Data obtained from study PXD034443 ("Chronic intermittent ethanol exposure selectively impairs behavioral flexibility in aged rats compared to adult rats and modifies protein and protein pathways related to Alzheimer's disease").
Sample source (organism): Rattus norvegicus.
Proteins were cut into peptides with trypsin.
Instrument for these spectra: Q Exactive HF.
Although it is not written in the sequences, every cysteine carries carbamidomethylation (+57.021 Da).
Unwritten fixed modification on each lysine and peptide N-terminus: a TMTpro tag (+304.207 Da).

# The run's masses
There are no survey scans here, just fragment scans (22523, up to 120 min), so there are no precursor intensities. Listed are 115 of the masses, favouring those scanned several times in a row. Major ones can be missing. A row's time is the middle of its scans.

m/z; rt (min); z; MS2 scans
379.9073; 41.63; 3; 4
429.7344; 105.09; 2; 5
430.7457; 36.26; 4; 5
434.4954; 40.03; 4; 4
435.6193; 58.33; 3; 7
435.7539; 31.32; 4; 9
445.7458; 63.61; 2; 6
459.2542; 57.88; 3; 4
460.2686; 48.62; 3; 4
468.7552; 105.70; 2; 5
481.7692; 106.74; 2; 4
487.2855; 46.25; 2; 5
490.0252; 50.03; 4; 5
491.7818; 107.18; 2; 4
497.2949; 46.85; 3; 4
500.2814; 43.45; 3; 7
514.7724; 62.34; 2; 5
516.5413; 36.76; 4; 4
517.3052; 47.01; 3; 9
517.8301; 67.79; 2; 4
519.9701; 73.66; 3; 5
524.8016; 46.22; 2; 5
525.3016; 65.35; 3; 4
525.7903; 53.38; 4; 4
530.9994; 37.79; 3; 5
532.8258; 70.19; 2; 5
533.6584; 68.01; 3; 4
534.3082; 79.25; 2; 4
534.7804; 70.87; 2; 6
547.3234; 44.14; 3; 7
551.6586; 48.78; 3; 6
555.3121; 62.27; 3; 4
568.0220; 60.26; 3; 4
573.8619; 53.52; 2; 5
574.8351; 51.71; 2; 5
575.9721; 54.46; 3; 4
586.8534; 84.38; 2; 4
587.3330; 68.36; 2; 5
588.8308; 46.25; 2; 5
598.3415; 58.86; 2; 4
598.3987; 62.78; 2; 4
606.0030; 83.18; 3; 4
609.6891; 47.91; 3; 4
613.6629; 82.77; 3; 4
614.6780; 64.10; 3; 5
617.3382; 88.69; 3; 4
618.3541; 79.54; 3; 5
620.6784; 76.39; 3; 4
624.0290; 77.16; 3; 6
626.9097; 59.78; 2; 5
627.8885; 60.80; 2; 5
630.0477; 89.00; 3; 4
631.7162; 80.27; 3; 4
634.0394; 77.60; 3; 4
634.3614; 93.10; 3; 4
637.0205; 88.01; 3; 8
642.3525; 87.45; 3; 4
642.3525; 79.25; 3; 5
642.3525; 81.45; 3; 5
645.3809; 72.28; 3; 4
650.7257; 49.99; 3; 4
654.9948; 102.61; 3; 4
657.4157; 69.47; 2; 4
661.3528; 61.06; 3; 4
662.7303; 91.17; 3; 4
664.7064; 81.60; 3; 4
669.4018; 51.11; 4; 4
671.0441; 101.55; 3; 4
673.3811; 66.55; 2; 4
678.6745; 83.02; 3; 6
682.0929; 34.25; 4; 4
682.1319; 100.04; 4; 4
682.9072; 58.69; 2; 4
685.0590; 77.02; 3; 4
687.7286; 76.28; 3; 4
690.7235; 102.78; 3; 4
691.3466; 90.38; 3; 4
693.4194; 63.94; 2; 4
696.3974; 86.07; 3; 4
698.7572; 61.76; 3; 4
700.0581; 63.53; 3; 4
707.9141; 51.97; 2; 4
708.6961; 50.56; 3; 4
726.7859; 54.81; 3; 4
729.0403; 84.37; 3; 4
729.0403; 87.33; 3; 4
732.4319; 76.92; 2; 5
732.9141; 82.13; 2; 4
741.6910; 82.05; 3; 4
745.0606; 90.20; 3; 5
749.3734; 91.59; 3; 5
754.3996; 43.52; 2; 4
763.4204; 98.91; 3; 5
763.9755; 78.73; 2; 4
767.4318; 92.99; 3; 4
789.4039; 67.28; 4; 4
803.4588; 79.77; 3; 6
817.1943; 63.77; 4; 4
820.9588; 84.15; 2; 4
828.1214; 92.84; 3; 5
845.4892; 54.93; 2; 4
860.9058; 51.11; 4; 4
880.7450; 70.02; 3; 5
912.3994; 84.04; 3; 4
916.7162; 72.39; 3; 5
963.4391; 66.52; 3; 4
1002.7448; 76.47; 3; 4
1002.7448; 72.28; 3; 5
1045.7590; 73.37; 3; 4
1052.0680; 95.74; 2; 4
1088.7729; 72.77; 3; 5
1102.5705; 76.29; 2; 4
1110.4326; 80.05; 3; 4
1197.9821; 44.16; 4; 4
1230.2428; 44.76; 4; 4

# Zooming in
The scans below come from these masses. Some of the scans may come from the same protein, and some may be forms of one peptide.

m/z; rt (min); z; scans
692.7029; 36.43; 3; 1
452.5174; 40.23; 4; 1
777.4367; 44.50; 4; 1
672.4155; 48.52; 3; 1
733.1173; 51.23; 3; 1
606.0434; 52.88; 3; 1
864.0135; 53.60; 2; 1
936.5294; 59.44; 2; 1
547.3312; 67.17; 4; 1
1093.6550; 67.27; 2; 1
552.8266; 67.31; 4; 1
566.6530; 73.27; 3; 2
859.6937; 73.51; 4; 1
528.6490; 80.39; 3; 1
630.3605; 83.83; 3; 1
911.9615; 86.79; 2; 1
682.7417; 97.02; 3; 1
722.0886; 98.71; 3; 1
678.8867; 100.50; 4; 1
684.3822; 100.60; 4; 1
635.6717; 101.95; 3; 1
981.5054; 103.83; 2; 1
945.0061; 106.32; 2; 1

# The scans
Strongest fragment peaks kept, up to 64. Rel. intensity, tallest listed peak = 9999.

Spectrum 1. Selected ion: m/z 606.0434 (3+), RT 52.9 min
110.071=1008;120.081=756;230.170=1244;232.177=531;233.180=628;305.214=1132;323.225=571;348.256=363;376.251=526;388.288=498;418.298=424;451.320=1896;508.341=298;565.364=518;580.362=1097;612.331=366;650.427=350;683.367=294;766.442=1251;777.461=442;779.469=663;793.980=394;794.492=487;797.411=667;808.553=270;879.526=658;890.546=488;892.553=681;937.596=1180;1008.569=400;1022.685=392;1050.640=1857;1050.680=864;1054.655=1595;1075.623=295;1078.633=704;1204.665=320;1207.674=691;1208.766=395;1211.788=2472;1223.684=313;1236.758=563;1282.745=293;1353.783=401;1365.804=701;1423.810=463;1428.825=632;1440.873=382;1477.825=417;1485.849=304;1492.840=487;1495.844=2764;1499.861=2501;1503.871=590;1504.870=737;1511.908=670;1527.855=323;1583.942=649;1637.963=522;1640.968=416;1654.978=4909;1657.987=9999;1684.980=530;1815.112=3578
Fragment matches:
| m/z | ion |
|---|---|
| 451.32 | y1 |
| 580.36 | y2 |
| 766.44 | y3 |
| 879.53 | y4 |
| 1008.57 | y5 |
| 1440.87 | y6 |
| 376.25 | b1 |
| 808.55 | b2 |
| 937.60 | b3 |
| 1050.68 | b4 |
| 1236.76 | b5 |
| 1365.80 | b6 |
| 348.26 | a1 |
| 1022.69 | a4 |
| 1208.77 | a5 |
| 305.21 | tag ion |
Peptide: AKELWEK
ID confidence: 0.99

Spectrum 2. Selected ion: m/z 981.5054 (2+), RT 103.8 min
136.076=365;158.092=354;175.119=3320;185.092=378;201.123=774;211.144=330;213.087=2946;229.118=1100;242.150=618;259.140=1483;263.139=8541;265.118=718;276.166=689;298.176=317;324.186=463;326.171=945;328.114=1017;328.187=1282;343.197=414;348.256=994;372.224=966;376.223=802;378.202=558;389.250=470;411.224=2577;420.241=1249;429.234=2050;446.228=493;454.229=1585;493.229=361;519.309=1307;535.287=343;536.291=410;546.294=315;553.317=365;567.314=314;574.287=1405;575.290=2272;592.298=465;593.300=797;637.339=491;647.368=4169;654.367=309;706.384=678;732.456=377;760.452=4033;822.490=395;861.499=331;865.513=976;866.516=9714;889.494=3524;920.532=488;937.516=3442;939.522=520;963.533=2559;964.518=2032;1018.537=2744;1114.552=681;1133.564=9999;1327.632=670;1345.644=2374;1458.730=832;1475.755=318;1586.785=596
Fragment matches:
| m/z | ion |
|---|---|
| 263.14 | y2 |
| 376.22 | y3 |
| 420.24 | b1 |
| 519.31 | b2 |
| 647.37 | b3 |
| 760.45 | b4 |
| 889.49 | b5 |
| 1018.54 | b6 |
| 1133.56 | b7 |
| 1345.64 | b9 |
| 1458.73 | b10 |
| 1586.79 | b11 |
| 1327.63 | b9-18 |
| 732.46 | a4 |
| 861.50 | a5 |
| 185.09 | internal DP-28 |
| 201.12 | internal DL-28 |
| 211.14 | internal LP |
| 213.09 | internal DP |
| 229.12 | internal DL |
| 242.15 | internal QL |
| 326.17 | internal PDL |
| 328.11 | internal DPD |
| 454.23 | internal PDLQ |
| 567.31 | internal PDLQL |
Peptide: DVQLEEDPDLQLPF
ID confidence: 0.99

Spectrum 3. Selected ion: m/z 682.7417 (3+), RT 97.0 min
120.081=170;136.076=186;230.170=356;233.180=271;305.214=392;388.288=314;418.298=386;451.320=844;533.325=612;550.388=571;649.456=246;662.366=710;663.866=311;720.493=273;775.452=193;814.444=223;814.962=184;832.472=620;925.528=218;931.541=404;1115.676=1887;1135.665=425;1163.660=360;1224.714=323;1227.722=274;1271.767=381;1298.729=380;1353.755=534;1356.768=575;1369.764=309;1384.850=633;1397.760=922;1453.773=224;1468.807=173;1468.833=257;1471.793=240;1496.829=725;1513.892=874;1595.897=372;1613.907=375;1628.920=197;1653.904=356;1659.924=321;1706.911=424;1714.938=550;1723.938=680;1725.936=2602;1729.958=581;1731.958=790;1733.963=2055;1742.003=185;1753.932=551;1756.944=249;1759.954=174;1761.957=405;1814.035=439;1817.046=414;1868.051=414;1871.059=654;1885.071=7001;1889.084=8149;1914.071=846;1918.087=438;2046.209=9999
Fragment matches: none
Peptide: not identified

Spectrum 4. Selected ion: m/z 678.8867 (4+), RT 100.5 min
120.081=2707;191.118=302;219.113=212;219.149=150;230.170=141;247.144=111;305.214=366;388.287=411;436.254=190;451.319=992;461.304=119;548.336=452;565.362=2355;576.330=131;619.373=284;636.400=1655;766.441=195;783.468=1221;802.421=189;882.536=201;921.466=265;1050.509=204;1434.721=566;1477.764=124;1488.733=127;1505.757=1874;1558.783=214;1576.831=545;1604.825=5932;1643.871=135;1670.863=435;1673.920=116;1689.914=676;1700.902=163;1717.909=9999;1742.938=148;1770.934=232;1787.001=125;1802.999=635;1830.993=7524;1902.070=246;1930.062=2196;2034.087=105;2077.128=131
Fragment matches:
| m/z | ion |
|---|---|
| 451.32 | y1 |
| 565.36 | y2 |
| 636.40 | y3 |
| 783.47 | y4 |
| 882.54 | y5 |
| 436.25 | b1 |
| 921.47 | b5 |
| 1050.51 | b6 |
| 1434.72 | b9 |
| 1505.76 | b10 |
| 1604.83 | b11 |
| 1717.91 | b12 |
| 1830.99 | b13 |
| 1930.06 | b14 |
| 2077.13 | b15 |
| 548.34 | y2-17 |
| 619.37 | y3-17 |
| 766.44 | y4-17 |
| 1488.73 | b10-17 |
| 1477.76 | a10 |
| 1576.83 | a11 |
| 1689.91 | a12 |
| 1803.00 | a13 |
| 1902.07 | a14 |
| 191.12 | internal FA-28 |
| 219.11 | internal FA |
| 219.15 | internal VF-28 |
| 247.14 | internal VF |
| 120.08 | F immonium |
| 305.21 | tag ion |
Peptide: MLQEDELRDAVLLVFANK
ID confidence: 0.99

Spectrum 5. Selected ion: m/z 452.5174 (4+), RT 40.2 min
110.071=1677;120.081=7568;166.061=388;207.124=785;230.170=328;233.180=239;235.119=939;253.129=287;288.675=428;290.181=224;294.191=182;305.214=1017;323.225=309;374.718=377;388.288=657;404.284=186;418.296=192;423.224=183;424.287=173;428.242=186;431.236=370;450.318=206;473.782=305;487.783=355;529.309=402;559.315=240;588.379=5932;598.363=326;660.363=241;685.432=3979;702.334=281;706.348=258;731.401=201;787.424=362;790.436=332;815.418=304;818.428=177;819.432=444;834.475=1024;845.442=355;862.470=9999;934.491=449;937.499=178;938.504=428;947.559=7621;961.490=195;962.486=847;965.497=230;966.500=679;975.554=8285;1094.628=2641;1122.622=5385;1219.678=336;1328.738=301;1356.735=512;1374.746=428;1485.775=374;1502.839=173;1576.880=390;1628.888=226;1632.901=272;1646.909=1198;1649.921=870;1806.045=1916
Fragment matches:
| m/z | ion |
|---|---|
| 588.38 | y2 |
| 685.43 | y3 |
| 288.68 | b2(2+) |
| 374.72 | b4(2+) |
| 862.47 | b5 |
| 975.55 | b6 |
| 1122.62 | b7 |
| 1219.68 | b8 |
| 1356.74 | b9 |
| 1328.74 | y9-18 |
| 559.32 | b2-17 |
| 660.36 | b3-17 |
| 731.40 | b4-17 |
| 845.44 | b5-17 |
| 423.22 | b5-17(2+) |
| 834.48 | a5 |
| 947.56 | a6 |
| 1094.63 | a7 |
| 207.12 | internal PH-28 |
| 235.12 | internal PH |
| 110.07 | H immonium |
| 120.08 | F immonium |
| 305.21 | tag ion |
Peptide: RDTANLFPHK
ID confidence: 0.99

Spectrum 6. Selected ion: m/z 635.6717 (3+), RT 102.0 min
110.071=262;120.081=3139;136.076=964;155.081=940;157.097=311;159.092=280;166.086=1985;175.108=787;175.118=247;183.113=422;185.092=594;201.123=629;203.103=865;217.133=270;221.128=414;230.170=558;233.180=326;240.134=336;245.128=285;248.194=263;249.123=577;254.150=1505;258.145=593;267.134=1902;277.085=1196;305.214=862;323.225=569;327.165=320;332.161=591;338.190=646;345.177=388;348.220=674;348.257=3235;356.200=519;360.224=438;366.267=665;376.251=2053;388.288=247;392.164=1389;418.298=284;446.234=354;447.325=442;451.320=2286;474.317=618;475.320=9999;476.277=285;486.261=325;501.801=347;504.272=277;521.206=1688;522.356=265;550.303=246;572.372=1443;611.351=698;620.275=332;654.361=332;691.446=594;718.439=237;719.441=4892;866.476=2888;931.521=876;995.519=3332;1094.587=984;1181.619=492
Fragment matches:
| m/z | ion |
|---|---|
| 166.09 | y1 |
| 267.13 | y2 |
| 376.25 | b1 |
| 475.32 | b2 |
| 572.37 | b3 |
| 719.44 | b4 |
| 866.48 | b5 |
| 995.52 | b6 |
| 1094.59 | b7 |
| 1181.62 | b8 |
| 249.12 | y2-18 |
| 931.52 | b6-64 |
| 348.26 | a1 |
| 447.33 | a2 |
| 691.45 | a4 |
| 157.10 | internal GV |
| 175.11 | internal TT-28 |
| 183.11 | internal SL-18 |
| 185.09 | internal TT-18 |
| 201.12 | internal SL |
| 203.10 | internal TT |
| 217.13 | internal PF-28 |
| 240.13 | internal SLG-18 |
| 245.13 | internal PF |
| 258.15 | internal SLG |
| 277.09 | internal M[Oxidation]E |
| 345.18 | internal SSLG |
| 392.16 | internal PFM[Oxidation] |
| 521.21 | internal PFM[Oxidation]E |
| 620.28 | internal PFM[Oxidation]EV |
| 120.08 | F immonium |
| 305.21 | tag ion |
Peptide: AVPFM[Oxidation]EVSSLGVTTF
ID confidence: 0.99

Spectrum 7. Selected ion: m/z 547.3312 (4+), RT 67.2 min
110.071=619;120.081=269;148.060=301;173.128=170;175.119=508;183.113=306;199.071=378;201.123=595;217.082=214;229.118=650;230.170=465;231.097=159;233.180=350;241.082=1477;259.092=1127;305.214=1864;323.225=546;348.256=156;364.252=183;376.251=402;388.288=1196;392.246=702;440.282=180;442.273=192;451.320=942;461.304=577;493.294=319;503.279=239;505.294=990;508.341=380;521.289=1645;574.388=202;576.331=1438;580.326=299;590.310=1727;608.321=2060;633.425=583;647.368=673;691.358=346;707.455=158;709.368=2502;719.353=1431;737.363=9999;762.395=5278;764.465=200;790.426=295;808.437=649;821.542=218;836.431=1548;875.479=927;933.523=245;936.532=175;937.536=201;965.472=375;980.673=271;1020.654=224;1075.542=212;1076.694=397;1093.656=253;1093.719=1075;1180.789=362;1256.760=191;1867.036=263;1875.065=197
Fragment matches:
| m/z | ion |
|---|---|
| 451.32 | y1 |
| 980.67 | y3 |
| 1180.79 | y5 |
| 376.25 | b1 |
| 505.29 | b2 |
| 576.33 | b3 |
| 647.37 | b4 |
| 762.40 | b5 |
| 875.48 | b6 |
| 1075.54 | b8-18 |
| 348.26 | a1 |
| 1093.66 | p(2+) |
| 633.43 | internal SLK |
| 764.47 | internal MSLK |
| 305.21 | tag ion |
Peptide: AEAADLMSLKPK
ID confidence: 0.99

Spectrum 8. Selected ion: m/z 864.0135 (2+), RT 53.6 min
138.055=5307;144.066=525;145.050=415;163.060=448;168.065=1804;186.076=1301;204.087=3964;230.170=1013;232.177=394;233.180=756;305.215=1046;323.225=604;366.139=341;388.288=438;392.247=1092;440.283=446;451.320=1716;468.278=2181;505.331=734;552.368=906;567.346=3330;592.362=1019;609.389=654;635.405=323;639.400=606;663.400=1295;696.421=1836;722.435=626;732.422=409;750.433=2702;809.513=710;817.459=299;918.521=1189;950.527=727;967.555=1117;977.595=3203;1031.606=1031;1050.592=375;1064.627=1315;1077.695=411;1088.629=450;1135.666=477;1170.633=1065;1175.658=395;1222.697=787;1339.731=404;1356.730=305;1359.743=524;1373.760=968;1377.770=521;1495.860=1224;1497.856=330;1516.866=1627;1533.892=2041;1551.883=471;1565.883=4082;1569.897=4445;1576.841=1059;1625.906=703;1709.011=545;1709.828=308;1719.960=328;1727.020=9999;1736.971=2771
Fragment matches:
| m/z | ion |
|---|---|
| 451.32 | y1 |
| 552.37 | y2 |
| 639.40 | y3 |
| 696.42 | y4 |
| 809.51 | y5 |
| 977.60 | y7 |
| 1064.63 | y8 |
| 1135.67 | y9 |
| 1222.70 | y10 |
| 392.25 | b1 |
| 505.33 | b2 |
| 592.36 | b3 |
| 663.40 | b4 |
| 750.43 | b5 |
| 918.52 | b7 |
| 1031.61 | b8 |
| 1088.63 | b9 |
| 1175.66 | b10 |
| 732.42 | b5-18 |
| 635.41 | a4 |
| 722.44 | a5 |
| 1727.02 | p |
| 305.22 | tag ion |
Peptide: SLSASPALGSTK
ID confidence: 0.99

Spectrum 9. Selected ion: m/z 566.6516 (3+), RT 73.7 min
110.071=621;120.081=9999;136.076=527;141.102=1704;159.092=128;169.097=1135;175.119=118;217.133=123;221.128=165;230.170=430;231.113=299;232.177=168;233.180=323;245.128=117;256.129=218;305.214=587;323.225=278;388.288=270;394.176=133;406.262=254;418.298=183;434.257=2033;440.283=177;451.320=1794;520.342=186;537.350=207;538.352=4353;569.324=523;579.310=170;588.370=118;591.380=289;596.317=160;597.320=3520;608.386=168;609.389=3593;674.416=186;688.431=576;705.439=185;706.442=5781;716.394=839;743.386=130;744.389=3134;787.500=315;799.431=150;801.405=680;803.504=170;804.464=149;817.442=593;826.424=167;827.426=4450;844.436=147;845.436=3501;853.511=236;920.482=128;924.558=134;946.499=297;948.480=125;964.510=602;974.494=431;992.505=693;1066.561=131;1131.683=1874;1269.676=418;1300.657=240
Fragment matches:
| m/z | ion |
|---|---|
| 451.32 | y1 |
| 538.35 | y2 |
| 609.39 | y3 |
| 706.44 | y4 |
| 853.51 | y5 |
| 434.26 | b1 |
| 597.32 | b2 |
| 744.39 | b3 |
| 845.44 | b4 |
| 992.51 | b5 |
| 520.34 | y2-18 |
| 591.38 | y3-18 |
| 688.43 | y4-18 |
| 579.31 | b2-18 |
| 827.43 | b4-18 |
| 974.49 | b5-18 |
| 406.26 | a1 |
| 569.32 | a2 |
| 716.39 | a3 |
| 817.44 | a4 |
| 964.51 | a5 |
| 141.10 | internal PA-28 |
| 169.10 | internal PA |
| 217.13 | internal FP-28 |
| 245.13 | internal FP |
| 256.13 | internal PAS |
| 120.08 | F immonium |
| 136.08 | Y immonium |
| 305.21 | tag ion |
Peptide: EYFTFPASK
ID confidence: 0.99

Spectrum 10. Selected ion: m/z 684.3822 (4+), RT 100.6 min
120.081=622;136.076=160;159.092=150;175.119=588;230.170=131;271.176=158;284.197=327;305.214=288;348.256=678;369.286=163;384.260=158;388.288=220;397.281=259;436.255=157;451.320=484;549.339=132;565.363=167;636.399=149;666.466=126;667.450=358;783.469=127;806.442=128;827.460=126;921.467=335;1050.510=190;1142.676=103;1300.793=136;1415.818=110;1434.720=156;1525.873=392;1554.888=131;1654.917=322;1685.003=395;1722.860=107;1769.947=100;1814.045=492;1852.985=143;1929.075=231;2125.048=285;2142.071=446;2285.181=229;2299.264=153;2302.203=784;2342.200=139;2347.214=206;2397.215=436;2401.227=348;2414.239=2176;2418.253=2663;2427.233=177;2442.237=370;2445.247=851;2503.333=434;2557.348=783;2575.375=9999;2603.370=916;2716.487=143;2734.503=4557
Fragment matches: none
Peptide: unidentified

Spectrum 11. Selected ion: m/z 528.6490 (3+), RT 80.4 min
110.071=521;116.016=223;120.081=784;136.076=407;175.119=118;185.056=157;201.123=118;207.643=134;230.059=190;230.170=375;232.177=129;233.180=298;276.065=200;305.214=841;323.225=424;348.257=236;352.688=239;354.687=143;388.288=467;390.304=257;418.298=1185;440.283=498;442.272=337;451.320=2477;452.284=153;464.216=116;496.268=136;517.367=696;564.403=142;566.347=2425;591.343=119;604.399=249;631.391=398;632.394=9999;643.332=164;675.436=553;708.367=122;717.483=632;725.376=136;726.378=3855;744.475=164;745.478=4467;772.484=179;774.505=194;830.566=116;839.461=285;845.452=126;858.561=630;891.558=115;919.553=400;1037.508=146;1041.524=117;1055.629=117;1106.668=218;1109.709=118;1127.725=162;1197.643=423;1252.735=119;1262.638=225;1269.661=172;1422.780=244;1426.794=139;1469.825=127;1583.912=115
Fragment matches:
| m/z | ion |
|---|---|
| 451.32 | y1 |
| 566.35 | y2 |
| 726.38 | y3 |
| 839.46 | y4 |
| 418.30 | b1 |
| 517.37 | b2 |
| 632.39 | b3 |
| 745.48 | b4 |
| 858.56 | b5 |
| 708.37 | y3-18 |
| 354.69 | y3-18(2+) |
| 390.30 | a1 |
| 604.40 | a3 |
| 717.48 | a4 |
| 830.57 | a5 |
| 276.07 | internal CD |
| 305.21 | tag ion |
Peptide: LVDIICDK
ID confidence: 0.99

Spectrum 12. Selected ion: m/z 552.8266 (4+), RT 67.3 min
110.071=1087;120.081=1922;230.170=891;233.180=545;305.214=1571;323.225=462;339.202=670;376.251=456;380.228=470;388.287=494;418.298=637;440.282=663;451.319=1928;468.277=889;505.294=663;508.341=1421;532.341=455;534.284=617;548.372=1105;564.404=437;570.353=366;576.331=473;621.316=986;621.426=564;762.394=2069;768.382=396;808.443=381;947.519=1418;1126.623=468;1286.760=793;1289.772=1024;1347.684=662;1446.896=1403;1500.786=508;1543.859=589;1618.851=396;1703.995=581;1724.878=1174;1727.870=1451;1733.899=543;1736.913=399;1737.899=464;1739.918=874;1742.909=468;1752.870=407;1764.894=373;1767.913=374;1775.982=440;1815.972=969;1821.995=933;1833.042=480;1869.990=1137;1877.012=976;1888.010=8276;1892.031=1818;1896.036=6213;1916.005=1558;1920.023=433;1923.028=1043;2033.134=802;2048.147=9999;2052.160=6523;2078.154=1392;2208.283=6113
Fragment matches: none
Peptide: no reliable match

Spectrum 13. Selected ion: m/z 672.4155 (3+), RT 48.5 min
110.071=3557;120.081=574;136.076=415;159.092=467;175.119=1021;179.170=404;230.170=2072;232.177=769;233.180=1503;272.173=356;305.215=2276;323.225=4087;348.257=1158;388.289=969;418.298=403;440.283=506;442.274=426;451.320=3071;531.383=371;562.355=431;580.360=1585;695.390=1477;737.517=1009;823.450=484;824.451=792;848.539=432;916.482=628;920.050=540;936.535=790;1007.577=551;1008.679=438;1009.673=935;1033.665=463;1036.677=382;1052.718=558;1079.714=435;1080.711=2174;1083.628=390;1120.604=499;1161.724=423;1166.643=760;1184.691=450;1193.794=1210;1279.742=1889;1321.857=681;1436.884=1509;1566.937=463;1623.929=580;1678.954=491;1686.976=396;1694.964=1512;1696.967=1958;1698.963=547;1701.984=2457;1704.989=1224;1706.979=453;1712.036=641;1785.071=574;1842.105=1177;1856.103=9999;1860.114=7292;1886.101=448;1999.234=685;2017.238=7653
Fragment matches:
| m/z | ion |
|---|---|
| 451.32 | y1 |
| 580.36 | y2 |
| 695.39 | y3 |
| 823.45 | y4 |
| 936.54 | y5 |
| 1007.58 | y6 |
| 737.52 | b1 |
| 1008.68 | b4 |
| 1079.71 | b5 |
| 562.36 | y2-18 |
| 305.22 | tag ion |
Peptide: KLGTALQDEK
ID confidence: 0.90

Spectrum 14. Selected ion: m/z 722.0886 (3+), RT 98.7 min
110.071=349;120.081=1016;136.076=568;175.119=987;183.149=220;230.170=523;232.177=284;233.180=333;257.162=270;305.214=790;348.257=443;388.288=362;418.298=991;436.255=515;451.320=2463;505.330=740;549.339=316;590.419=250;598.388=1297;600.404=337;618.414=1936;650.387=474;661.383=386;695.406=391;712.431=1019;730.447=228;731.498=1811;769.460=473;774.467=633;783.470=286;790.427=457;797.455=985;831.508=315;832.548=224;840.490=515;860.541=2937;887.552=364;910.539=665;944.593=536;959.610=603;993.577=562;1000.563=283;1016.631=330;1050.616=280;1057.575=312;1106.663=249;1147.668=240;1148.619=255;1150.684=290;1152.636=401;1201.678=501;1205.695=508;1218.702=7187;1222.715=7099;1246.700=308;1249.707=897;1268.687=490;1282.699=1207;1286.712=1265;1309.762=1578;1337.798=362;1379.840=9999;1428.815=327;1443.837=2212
Fragment matches: none
Peptide: none found

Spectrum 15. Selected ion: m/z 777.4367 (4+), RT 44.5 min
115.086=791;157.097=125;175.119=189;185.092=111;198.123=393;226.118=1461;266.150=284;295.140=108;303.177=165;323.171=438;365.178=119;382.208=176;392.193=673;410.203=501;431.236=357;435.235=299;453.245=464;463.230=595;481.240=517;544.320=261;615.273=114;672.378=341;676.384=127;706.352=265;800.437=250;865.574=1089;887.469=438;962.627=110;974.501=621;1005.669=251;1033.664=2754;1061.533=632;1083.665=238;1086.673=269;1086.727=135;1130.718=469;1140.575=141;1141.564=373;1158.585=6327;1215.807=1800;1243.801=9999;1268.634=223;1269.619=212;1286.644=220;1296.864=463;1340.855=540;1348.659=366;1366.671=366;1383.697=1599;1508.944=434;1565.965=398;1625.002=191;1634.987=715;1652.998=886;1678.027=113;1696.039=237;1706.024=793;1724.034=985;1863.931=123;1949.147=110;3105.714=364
Fragment matches:
| m/z | ion |
|---|---|
| 175.12 | y1 |
| 303.18 | y2 |
| 431.24 | y3 |
| 544.32 | y4 |
| 672.38 | y5 |
| 800.44 | y6 |
| 887.47 | y7 |
| 974.50 | y8 |
| 1061.53 | y9 |
| 1158.59 | y10 |
| 1286.64 | y11 |
| 1383.70 | y12 |
| 1863.93 | y18 |
| 865.57 | b2 |
| 962.63 | b3 |
| 1033.66 | b4 |
| 1130.72 | b5 |
| 1243.80 | b6 |
| 1340.86 | b7 |
| 1508.94 | b9 |
| 1565.97 | b10 |
| 1653.00 | b11 |
| 1724.03 | b12 |
| 1949.15 | b14 |
| 435.24 | y7-18(2+) |
| 1140.58 | y10-18 |
| 1141.56 | y10-17 |
| 1268.63 | y11-18 |
| 1269.62 | y11-17 |
| 1366.67 | y12-17 |
| 1634.99 | b11-18 |
| 1706.02 | b12-18 |
| 1005.67 | a4 |
| 1215.81 | a6 |
| 1625.00 | a11 |
| 1696.04 | a12 |
| 157.10 | internal PS-28 |
| 185.09 | internal PS |
| 198.12 | internal PQ-28 |
| 226.12 | internal PQ |
| 266.15 | internal PAP |
| 323.17 | internal PQP |
| 410.20 | internal PQPS |
| 481.24 | internal PPAGSA |
| 615.27 | internal PSSSQQ |
Peptide: QKPAPLPPAGSAPQPSSSQQIQQR
ID confidence: 0.99

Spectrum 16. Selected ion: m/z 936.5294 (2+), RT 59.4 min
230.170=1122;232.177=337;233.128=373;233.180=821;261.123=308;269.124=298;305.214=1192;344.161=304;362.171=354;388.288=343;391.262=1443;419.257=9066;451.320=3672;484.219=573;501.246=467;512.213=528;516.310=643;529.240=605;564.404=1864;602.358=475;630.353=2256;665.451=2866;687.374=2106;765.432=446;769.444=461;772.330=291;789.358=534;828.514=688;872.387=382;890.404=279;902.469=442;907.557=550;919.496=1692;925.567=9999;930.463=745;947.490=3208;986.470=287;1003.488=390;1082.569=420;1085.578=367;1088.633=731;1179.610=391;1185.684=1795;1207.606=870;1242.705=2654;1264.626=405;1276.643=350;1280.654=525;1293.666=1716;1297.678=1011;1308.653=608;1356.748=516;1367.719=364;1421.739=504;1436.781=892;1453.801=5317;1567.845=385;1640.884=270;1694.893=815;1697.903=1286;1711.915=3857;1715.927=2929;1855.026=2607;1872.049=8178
Fragment matches:
| m/z | ion |
|---|---|
| 451.32 | y1 |
| 564.40 | y2 |
| 665.45 | y3 |
| 828.51 | y4 |
| 925.57 | y5 |
| 1088.63 | y6 |
| 1185.68 | y7 |
| 1242.71 | y8 |
| 1356.75 | y9 |
| 1453.80 | y10 |
| 419.26 | b1 |
| 516.31 | b2 |
| 630.35 | b3 |
| 687.37 | b4 |
| 947.49 | b6 |
| 1207.61 | b8 |
| 1308.65 | b9 |
| 1421.74 | b10 |
| 907.56 | y5-18 |
| 1436.78 | y10-17 |
| 930.46 | b6-17 |
| 391.26 | a1 |
| 602.36 | a3 |
| 919.50 | a6 |
| 1179.61 | a8 |
| 1280.65 | a9 |
| 1872.05 | p |
| 233.13 | internal PY-28 |
| 261.12 | internal PY |
| 269.12 | internal PNG |
| 344.16 | internal PYT-18 |
| 362.17 | internal PYT |
| 529.24 | internal PNGPY |
| 305.21 | tag ion |
Peptide: NPNGPYPYTLK
ID confidence: 0.99

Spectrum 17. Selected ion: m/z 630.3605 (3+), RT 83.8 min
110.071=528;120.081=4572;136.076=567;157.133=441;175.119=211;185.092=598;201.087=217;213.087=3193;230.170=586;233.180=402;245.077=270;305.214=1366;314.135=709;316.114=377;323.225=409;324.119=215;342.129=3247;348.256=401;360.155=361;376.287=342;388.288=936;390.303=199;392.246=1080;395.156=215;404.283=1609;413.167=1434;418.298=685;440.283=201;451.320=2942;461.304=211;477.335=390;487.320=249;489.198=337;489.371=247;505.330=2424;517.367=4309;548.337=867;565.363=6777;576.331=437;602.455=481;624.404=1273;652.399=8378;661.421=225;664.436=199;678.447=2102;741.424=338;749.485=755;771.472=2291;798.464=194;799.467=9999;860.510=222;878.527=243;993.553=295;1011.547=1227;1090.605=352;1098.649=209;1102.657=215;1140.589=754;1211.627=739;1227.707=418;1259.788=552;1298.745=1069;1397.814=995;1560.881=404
Fragment matches:
| m/z | ion |
|---|---|
| 451.32 | y1 |
| 565.36 | y2 |
| 678.45 | y3 |
| 749.49 | y4 |
| 878.53 | y5 |
| 993.55 | y6 |
| 1090.61 | y7 |
| 392.25 | b1 |
| 505.33 | b2 |
| 652.40 | b3 |
| 799.47 | b4 |
| 1011.55 | b6 |
| 1140.59 | b7 |
| 1211.63 | b8 |
| 548.34 | y2-17 |
| 661.42 | y3-17 |
| 860.51 | y5-18 |
| 487.32 | b2-18 |
| 477.34 | a2 |
| 624.40 | a3 |
| 771.47 | a4 |
| 185.09 | internal PD-28 |
| 201.09 | internal EA |
| 213.09 | internal PD |
| 245.08 | internal DE |
| 316.11 | internal DEA |
| 324.12 | internal PDE-18 |
| 342.13 | internal PDE |
| 360.16 | internal FPD |
| 413.17 | internal PDEA |
| 489.20 | internal FPDE |
| 120.08 | F immonium |
| 305.21 | tag ion |
Peptide: SLFFPDEAINK
ID confidence: 0.99

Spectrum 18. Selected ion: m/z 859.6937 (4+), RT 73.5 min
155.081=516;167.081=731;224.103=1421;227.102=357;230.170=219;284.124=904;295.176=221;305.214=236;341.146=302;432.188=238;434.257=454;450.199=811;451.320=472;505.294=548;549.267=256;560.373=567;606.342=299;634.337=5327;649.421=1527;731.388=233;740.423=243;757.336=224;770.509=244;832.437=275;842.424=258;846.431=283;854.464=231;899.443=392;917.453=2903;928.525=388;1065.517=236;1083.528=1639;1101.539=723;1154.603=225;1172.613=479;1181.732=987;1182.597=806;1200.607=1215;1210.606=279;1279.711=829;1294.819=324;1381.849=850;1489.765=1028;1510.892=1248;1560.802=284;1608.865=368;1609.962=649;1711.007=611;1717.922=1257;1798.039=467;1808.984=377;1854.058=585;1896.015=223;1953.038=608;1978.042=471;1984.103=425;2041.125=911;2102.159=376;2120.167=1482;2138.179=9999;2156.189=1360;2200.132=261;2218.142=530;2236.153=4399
Fragment matches:
| m/z | ion |
|---|---|
| 451.32 | y1 |
| 649.42 | y3 |
| 1279.71 | y8 |
| 740.42 | y10(2+) |
| 1608.87 | y11 |
| 854.46 | y12(2+) |
| 1808.98 | y13 |
| 1896.02 | y14 |
| 1953.04 | y15 |
| 2236.15 | y18 |
| 434.26 | b1 |
| 505.29 | b2 |
| 634.34 | b3 |
| 731.39 | b4 |
| 917.45 | b6 |
| 1101.54 | b8 |
| 1200.61 | b9 |
| 1181.73 | y8-98 |
| 1294.82 | y9-98 |
| 1381.85 | y10-98 |
| 1510.89 | y11-98 |
| 1609.96 | y12-98 |
| 1711.01 | y13-98 |
| 1798.04 | y14-98 |
| 1984.10 | y16-98 |
| 2041.13 | y17-98 |
| 2138.18 | y18-98 |
| 2218.14 | y18-18 |
| 842.42 | b5-18 |
| 899.44 | b6-18 |
| 1083.53 | b8-18 |
| 1182.60 | b9-18 |
| 606.34 | a3 |
| 1172.61 | a9 |
| 155.08 | internal GP |
| 227.10 | internal EP |
| 284.12 | internal PEG |
| 341.15 | internal PGEG |
| 305.21 | tag ion |
Peptide: EAEPEGPSVPGEGSTVESLPRPLS[Phospho]PTK
ID confidence: 0.95

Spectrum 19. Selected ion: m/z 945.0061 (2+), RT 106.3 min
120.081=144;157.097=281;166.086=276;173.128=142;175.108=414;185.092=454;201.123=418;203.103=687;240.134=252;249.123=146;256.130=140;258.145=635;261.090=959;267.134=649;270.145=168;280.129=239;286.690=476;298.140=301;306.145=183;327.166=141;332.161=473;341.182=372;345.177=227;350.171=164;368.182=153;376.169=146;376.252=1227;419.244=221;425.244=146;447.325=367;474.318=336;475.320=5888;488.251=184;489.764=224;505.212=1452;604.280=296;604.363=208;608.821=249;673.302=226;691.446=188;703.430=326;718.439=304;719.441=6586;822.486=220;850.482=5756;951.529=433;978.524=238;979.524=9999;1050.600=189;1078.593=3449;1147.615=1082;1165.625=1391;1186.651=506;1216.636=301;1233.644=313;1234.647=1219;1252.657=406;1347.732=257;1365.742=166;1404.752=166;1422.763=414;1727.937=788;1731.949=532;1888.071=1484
Compared with scan 6, this peptide measures about 16.00 Da lighter. The peaks in common include that scan's b1, b2, b4, y1 and y2. Shifted by that mass: that scan's b5 to 850.48, b6 to 979.52, b7 to 1078.59, b8 to 1165.63.
Fragment matches:
| m/z | ion |
|---|---|
| 166.09 | y1 |
| 267.13 | y2 |
| 368.18 | y3 |
| 376.25 | b1 |
| 475.32 | b2 |
| 719.44 | b4 |
| 850.48 | b5 |
| 979.52 | b6 |
| 1078.59 | b7 |
| 1165.63 | b8 |
| 1252.66 | b9 |
| 1365.74 | b10 |
| 1422.76 | b11 |
| 249.12 | y2-18 |
| 350.17 | y3-18 |
| 1147.62 | b8-18 |
| 1234.65 | b9-18 |
| 1347.73 | b10-18 |
| 1404.75 | b11-18 |
| 447.33 | a2 |
| 691.45 | a4 |
| 822.49 | a5 |
| 951.53 | a6 |
| 1050.60 | a7 |
| 157.10 | internal GV |
| 173.13 | internal SL-28 |
| 175.11 | internal TT-28 |
| 185.09 | internal TT-18 |
| 201.12 | internal SL |
| 203.10 | internal TT |
| 240.13 | internal SLG-18 |
| 258.15 | internal SLG |
| 261.09 | internal ME |
| 345.18 | internal SSLG |
| 376.17 | internal PFM |
| 505.21 | internal PFME |
| 604.28 | internal PFMEV |
| 120.08 | F immonium |
Peptide: AVPFMEVSSLGVTTF
ID confidence: 0.99

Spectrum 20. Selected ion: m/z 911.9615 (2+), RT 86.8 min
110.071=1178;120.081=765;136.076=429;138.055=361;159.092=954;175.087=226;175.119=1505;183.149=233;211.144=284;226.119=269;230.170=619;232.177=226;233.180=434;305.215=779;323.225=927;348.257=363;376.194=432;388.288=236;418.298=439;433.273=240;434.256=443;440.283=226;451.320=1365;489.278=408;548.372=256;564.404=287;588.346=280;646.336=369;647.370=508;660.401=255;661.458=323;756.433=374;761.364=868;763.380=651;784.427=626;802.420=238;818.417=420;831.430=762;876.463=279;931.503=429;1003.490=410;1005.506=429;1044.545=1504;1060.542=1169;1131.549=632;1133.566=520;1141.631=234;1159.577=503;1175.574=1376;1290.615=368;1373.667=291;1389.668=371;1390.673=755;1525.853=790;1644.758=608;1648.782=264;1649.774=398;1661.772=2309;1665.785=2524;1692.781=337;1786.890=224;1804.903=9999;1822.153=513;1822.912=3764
Fragment matches: none
Peptide: unassigned

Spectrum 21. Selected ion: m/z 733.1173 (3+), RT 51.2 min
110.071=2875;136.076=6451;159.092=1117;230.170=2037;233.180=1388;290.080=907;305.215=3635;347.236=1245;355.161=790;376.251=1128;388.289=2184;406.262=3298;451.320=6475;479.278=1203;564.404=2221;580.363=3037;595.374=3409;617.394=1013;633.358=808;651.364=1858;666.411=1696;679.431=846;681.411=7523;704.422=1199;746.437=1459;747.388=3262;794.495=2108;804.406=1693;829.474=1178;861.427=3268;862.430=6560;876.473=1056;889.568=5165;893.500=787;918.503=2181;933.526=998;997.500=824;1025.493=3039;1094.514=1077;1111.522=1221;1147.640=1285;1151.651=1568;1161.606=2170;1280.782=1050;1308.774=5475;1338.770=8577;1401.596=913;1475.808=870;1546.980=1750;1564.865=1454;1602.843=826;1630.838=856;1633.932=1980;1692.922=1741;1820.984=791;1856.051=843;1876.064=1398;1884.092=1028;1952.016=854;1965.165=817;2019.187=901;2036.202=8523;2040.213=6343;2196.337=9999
Fragment matches:
| m/z | ion |
|---|---|
| 451.32 | y1 |
| 564.40 | y2 |
| 679.43 | y3 |
| 889.57 | y5 |
| 1546.98 | y8 |
| 376.25 | b1 |
| 651.36 | b4 |
| 876.47 | b6 |
| 1308.77 | b7 |
| 1633.93 | b10 |
| 633.36 | b4-18 |
| 1280.78 | a7 |
| 305.22 | tag ion |
Peptide: ASTSPQKPLDLK
ID confidence: 0.99

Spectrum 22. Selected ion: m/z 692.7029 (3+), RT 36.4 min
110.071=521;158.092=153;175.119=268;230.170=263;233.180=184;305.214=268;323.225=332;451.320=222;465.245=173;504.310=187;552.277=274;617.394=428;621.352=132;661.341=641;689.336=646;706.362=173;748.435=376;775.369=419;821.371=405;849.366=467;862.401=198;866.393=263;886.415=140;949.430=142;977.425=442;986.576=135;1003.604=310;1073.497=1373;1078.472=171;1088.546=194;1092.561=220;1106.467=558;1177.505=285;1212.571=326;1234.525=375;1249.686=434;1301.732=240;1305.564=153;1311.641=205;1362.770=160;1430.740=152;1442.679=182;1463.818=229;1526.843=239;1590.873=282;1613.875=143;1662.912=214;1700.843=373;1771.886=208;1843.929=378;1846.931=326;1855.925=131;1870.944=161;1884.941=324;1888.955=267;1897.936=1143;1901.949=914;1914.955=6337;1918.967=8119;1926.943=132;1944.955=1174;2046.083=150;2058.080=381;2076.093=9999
Fragment matches:
| m/z | ion |
|---|---|
| 175.12 | y1 |
| 775.37 | y8 |
| 862.40 | y9 |
| 1073.50 | y11 |
| 1700.84 | y17 |
| 504.31 | b3 |
| 617.39 | b4 |
| 748.44 | b5 |
| 1003.60 | b7 |
| 1301.73 | b10 |
| 1526.84 | b12 |
| 1613.88 | b13 |
| 158.09 | y1-17 |
| 1212.57 | y12-17 |
| 1311.64 | y13-17 |
| 1442.68 | y14-17 |
| 986.58 | b7-17 |
| 1884.94 | b17-17 |
| 2076.09 | p |
| 305.21 | tag ion |
Peptide: AGALMVRPNSPQSSGSGR
ID confidence: 0.99

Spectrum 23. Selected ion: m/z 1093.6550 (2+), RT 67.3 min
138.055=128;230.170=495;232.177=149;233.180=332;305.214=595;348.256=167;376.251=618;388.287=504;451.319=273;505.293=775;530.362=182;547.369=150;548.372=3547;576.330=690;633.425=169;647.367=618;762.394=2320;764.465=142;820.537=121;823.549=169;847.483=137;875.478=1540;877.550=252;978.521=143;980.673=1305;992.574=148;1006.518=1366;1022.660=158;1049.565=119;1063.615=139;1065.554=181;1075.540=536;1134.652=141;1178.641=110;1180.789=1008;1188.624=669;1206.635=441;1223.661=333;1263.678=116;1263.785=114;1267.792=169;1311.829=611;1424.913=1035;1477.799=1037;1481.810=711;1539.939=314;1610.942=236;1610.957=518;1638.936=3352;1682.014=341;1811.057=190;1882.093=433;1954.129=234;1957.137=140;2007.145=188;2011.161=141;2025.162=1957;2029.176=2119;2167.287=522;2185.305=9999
Same neutral mass as scan 7, at another charge and at about the same time. Shared peaks include that scan's b2, b3, b4, b5, b6, y1, y3 and y5.
Fragment matches:
| m/z | ion |
|---|---|
| 451.32 | y1 |
| 548.37 | y2 |
| 980.67 | y3 |
| 1180.79 | y5 |
| 1311.83 | y6 |
| 1424.91 | y7 |
| 1539.94 | y8 |
| 1682.01 | y10 |
| 1811.06 | y11 |
| 376.25 | b1 |
| 505.29 | b2 |
| 576.33 | b3 |
| 647.37 | b4 |
| 762.39 | b5 |
| 875.48 | b6 |
| 1006.52 | b7 |
| 1206.64 | b9 |
| 1638.94 | b10 |
| 530.36 | y2-18 |
| 1075.54 | b8-18 |
| 1188.62 | b9-18 |
| 348.26 | a1 |
| 847.48 | a6 |
| 978.52 | a7 |
| 1178.64 | a9 |
| 1610.94 | a10 |
| 633.43 | internal SLK |
| 764.47 | internal MSLK |
| 305.21 | tag ion |
Peptide: AEAADLMSLKPK
ID confidence: 0.99

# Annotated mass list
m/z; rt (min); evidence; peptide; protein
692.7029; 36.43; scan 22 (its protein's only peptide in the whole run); AGALMVRPNSPQSSGSGR; Ankrd63 (rests on one peptide)
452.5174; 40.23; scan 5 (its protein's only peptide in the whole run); RDTANLFPHK; Cp (rests on one peptide)
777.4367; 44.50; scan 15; QKPAPLPPAGSAPQPSSSQQIQQR; Ppp1r13b
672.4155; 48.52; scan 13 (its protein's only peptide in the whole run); KLGTALQDEK; Bltp1 (rests on one peptide)
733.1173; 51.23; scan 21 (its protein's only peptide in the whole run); ASTSPQKPLDLK; Ncor2 (rests on one peptide)
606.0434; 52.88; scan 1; AKELWEK; Prxl2a
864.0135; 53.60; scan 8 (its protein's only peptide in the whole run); SLSASPALGSTK; Nadk (rests on one peptide)
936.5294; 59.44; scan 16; NPNGPYPYTLK; Hnrnpl
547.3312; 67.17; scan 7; AEAADLMSLKPK; Prxl2a
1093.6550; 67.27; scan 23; AEAADLMSLKPK; Prxl2a
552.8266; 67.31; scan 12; unlabelled; -
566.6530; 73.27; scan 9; EYFTFPASK; Afdn
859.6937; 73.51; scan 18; EAEPEGPSVPGEGSTVESLPRPLS[Phospho]PTK; Ppp1r13b
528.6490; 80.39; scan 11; LVDIICDK; Rab3c (or a close relative)
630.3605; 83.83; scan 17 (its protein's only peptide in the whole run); SLFFPDEAINK; Gclc (rests on one peptide)
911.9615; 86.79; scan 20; unlabelled; -
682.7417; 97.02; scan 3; unlabelled; -
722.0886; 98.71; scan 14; unlabelled; -
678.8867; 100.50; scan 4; MLQEDELRDAVLLVFANK; Arf5
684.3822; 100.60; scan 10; unlabelled; -
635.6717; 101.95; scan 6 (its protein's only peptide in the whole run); AVPFM[Oxidation]EVSSLGVTTF; Gpr37l1 (rests on one peptide)
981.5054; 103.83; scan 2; DVQLEEDPDLQLPF; Afdn
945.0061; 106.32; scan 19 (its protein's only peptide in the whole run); AVPFMEVSSLGVTTF; Gpr37l1 (rests on one peptide)

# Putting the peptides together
- Scans 1, 7 and 23: 2 peptides of Peroxiredoxin-like 2A (Prxl2a, Q6AXX6). These scans cover residues 66-72 and 90-101 of its 229 residues.
- Scans 2 and 9: 2 peptides of Afadin (Afdn, O35889). These scans cover residues 927-940 and 1236-1244 of its 1829 residues.
- Scans 15 and 18: 2 peptides of Protein phosphatase 1, regulatory subunit 13B (Ppp1r13b, A0ABK0LM46). These scans cover residues 594-617 and 744-770 of its 1185 residues.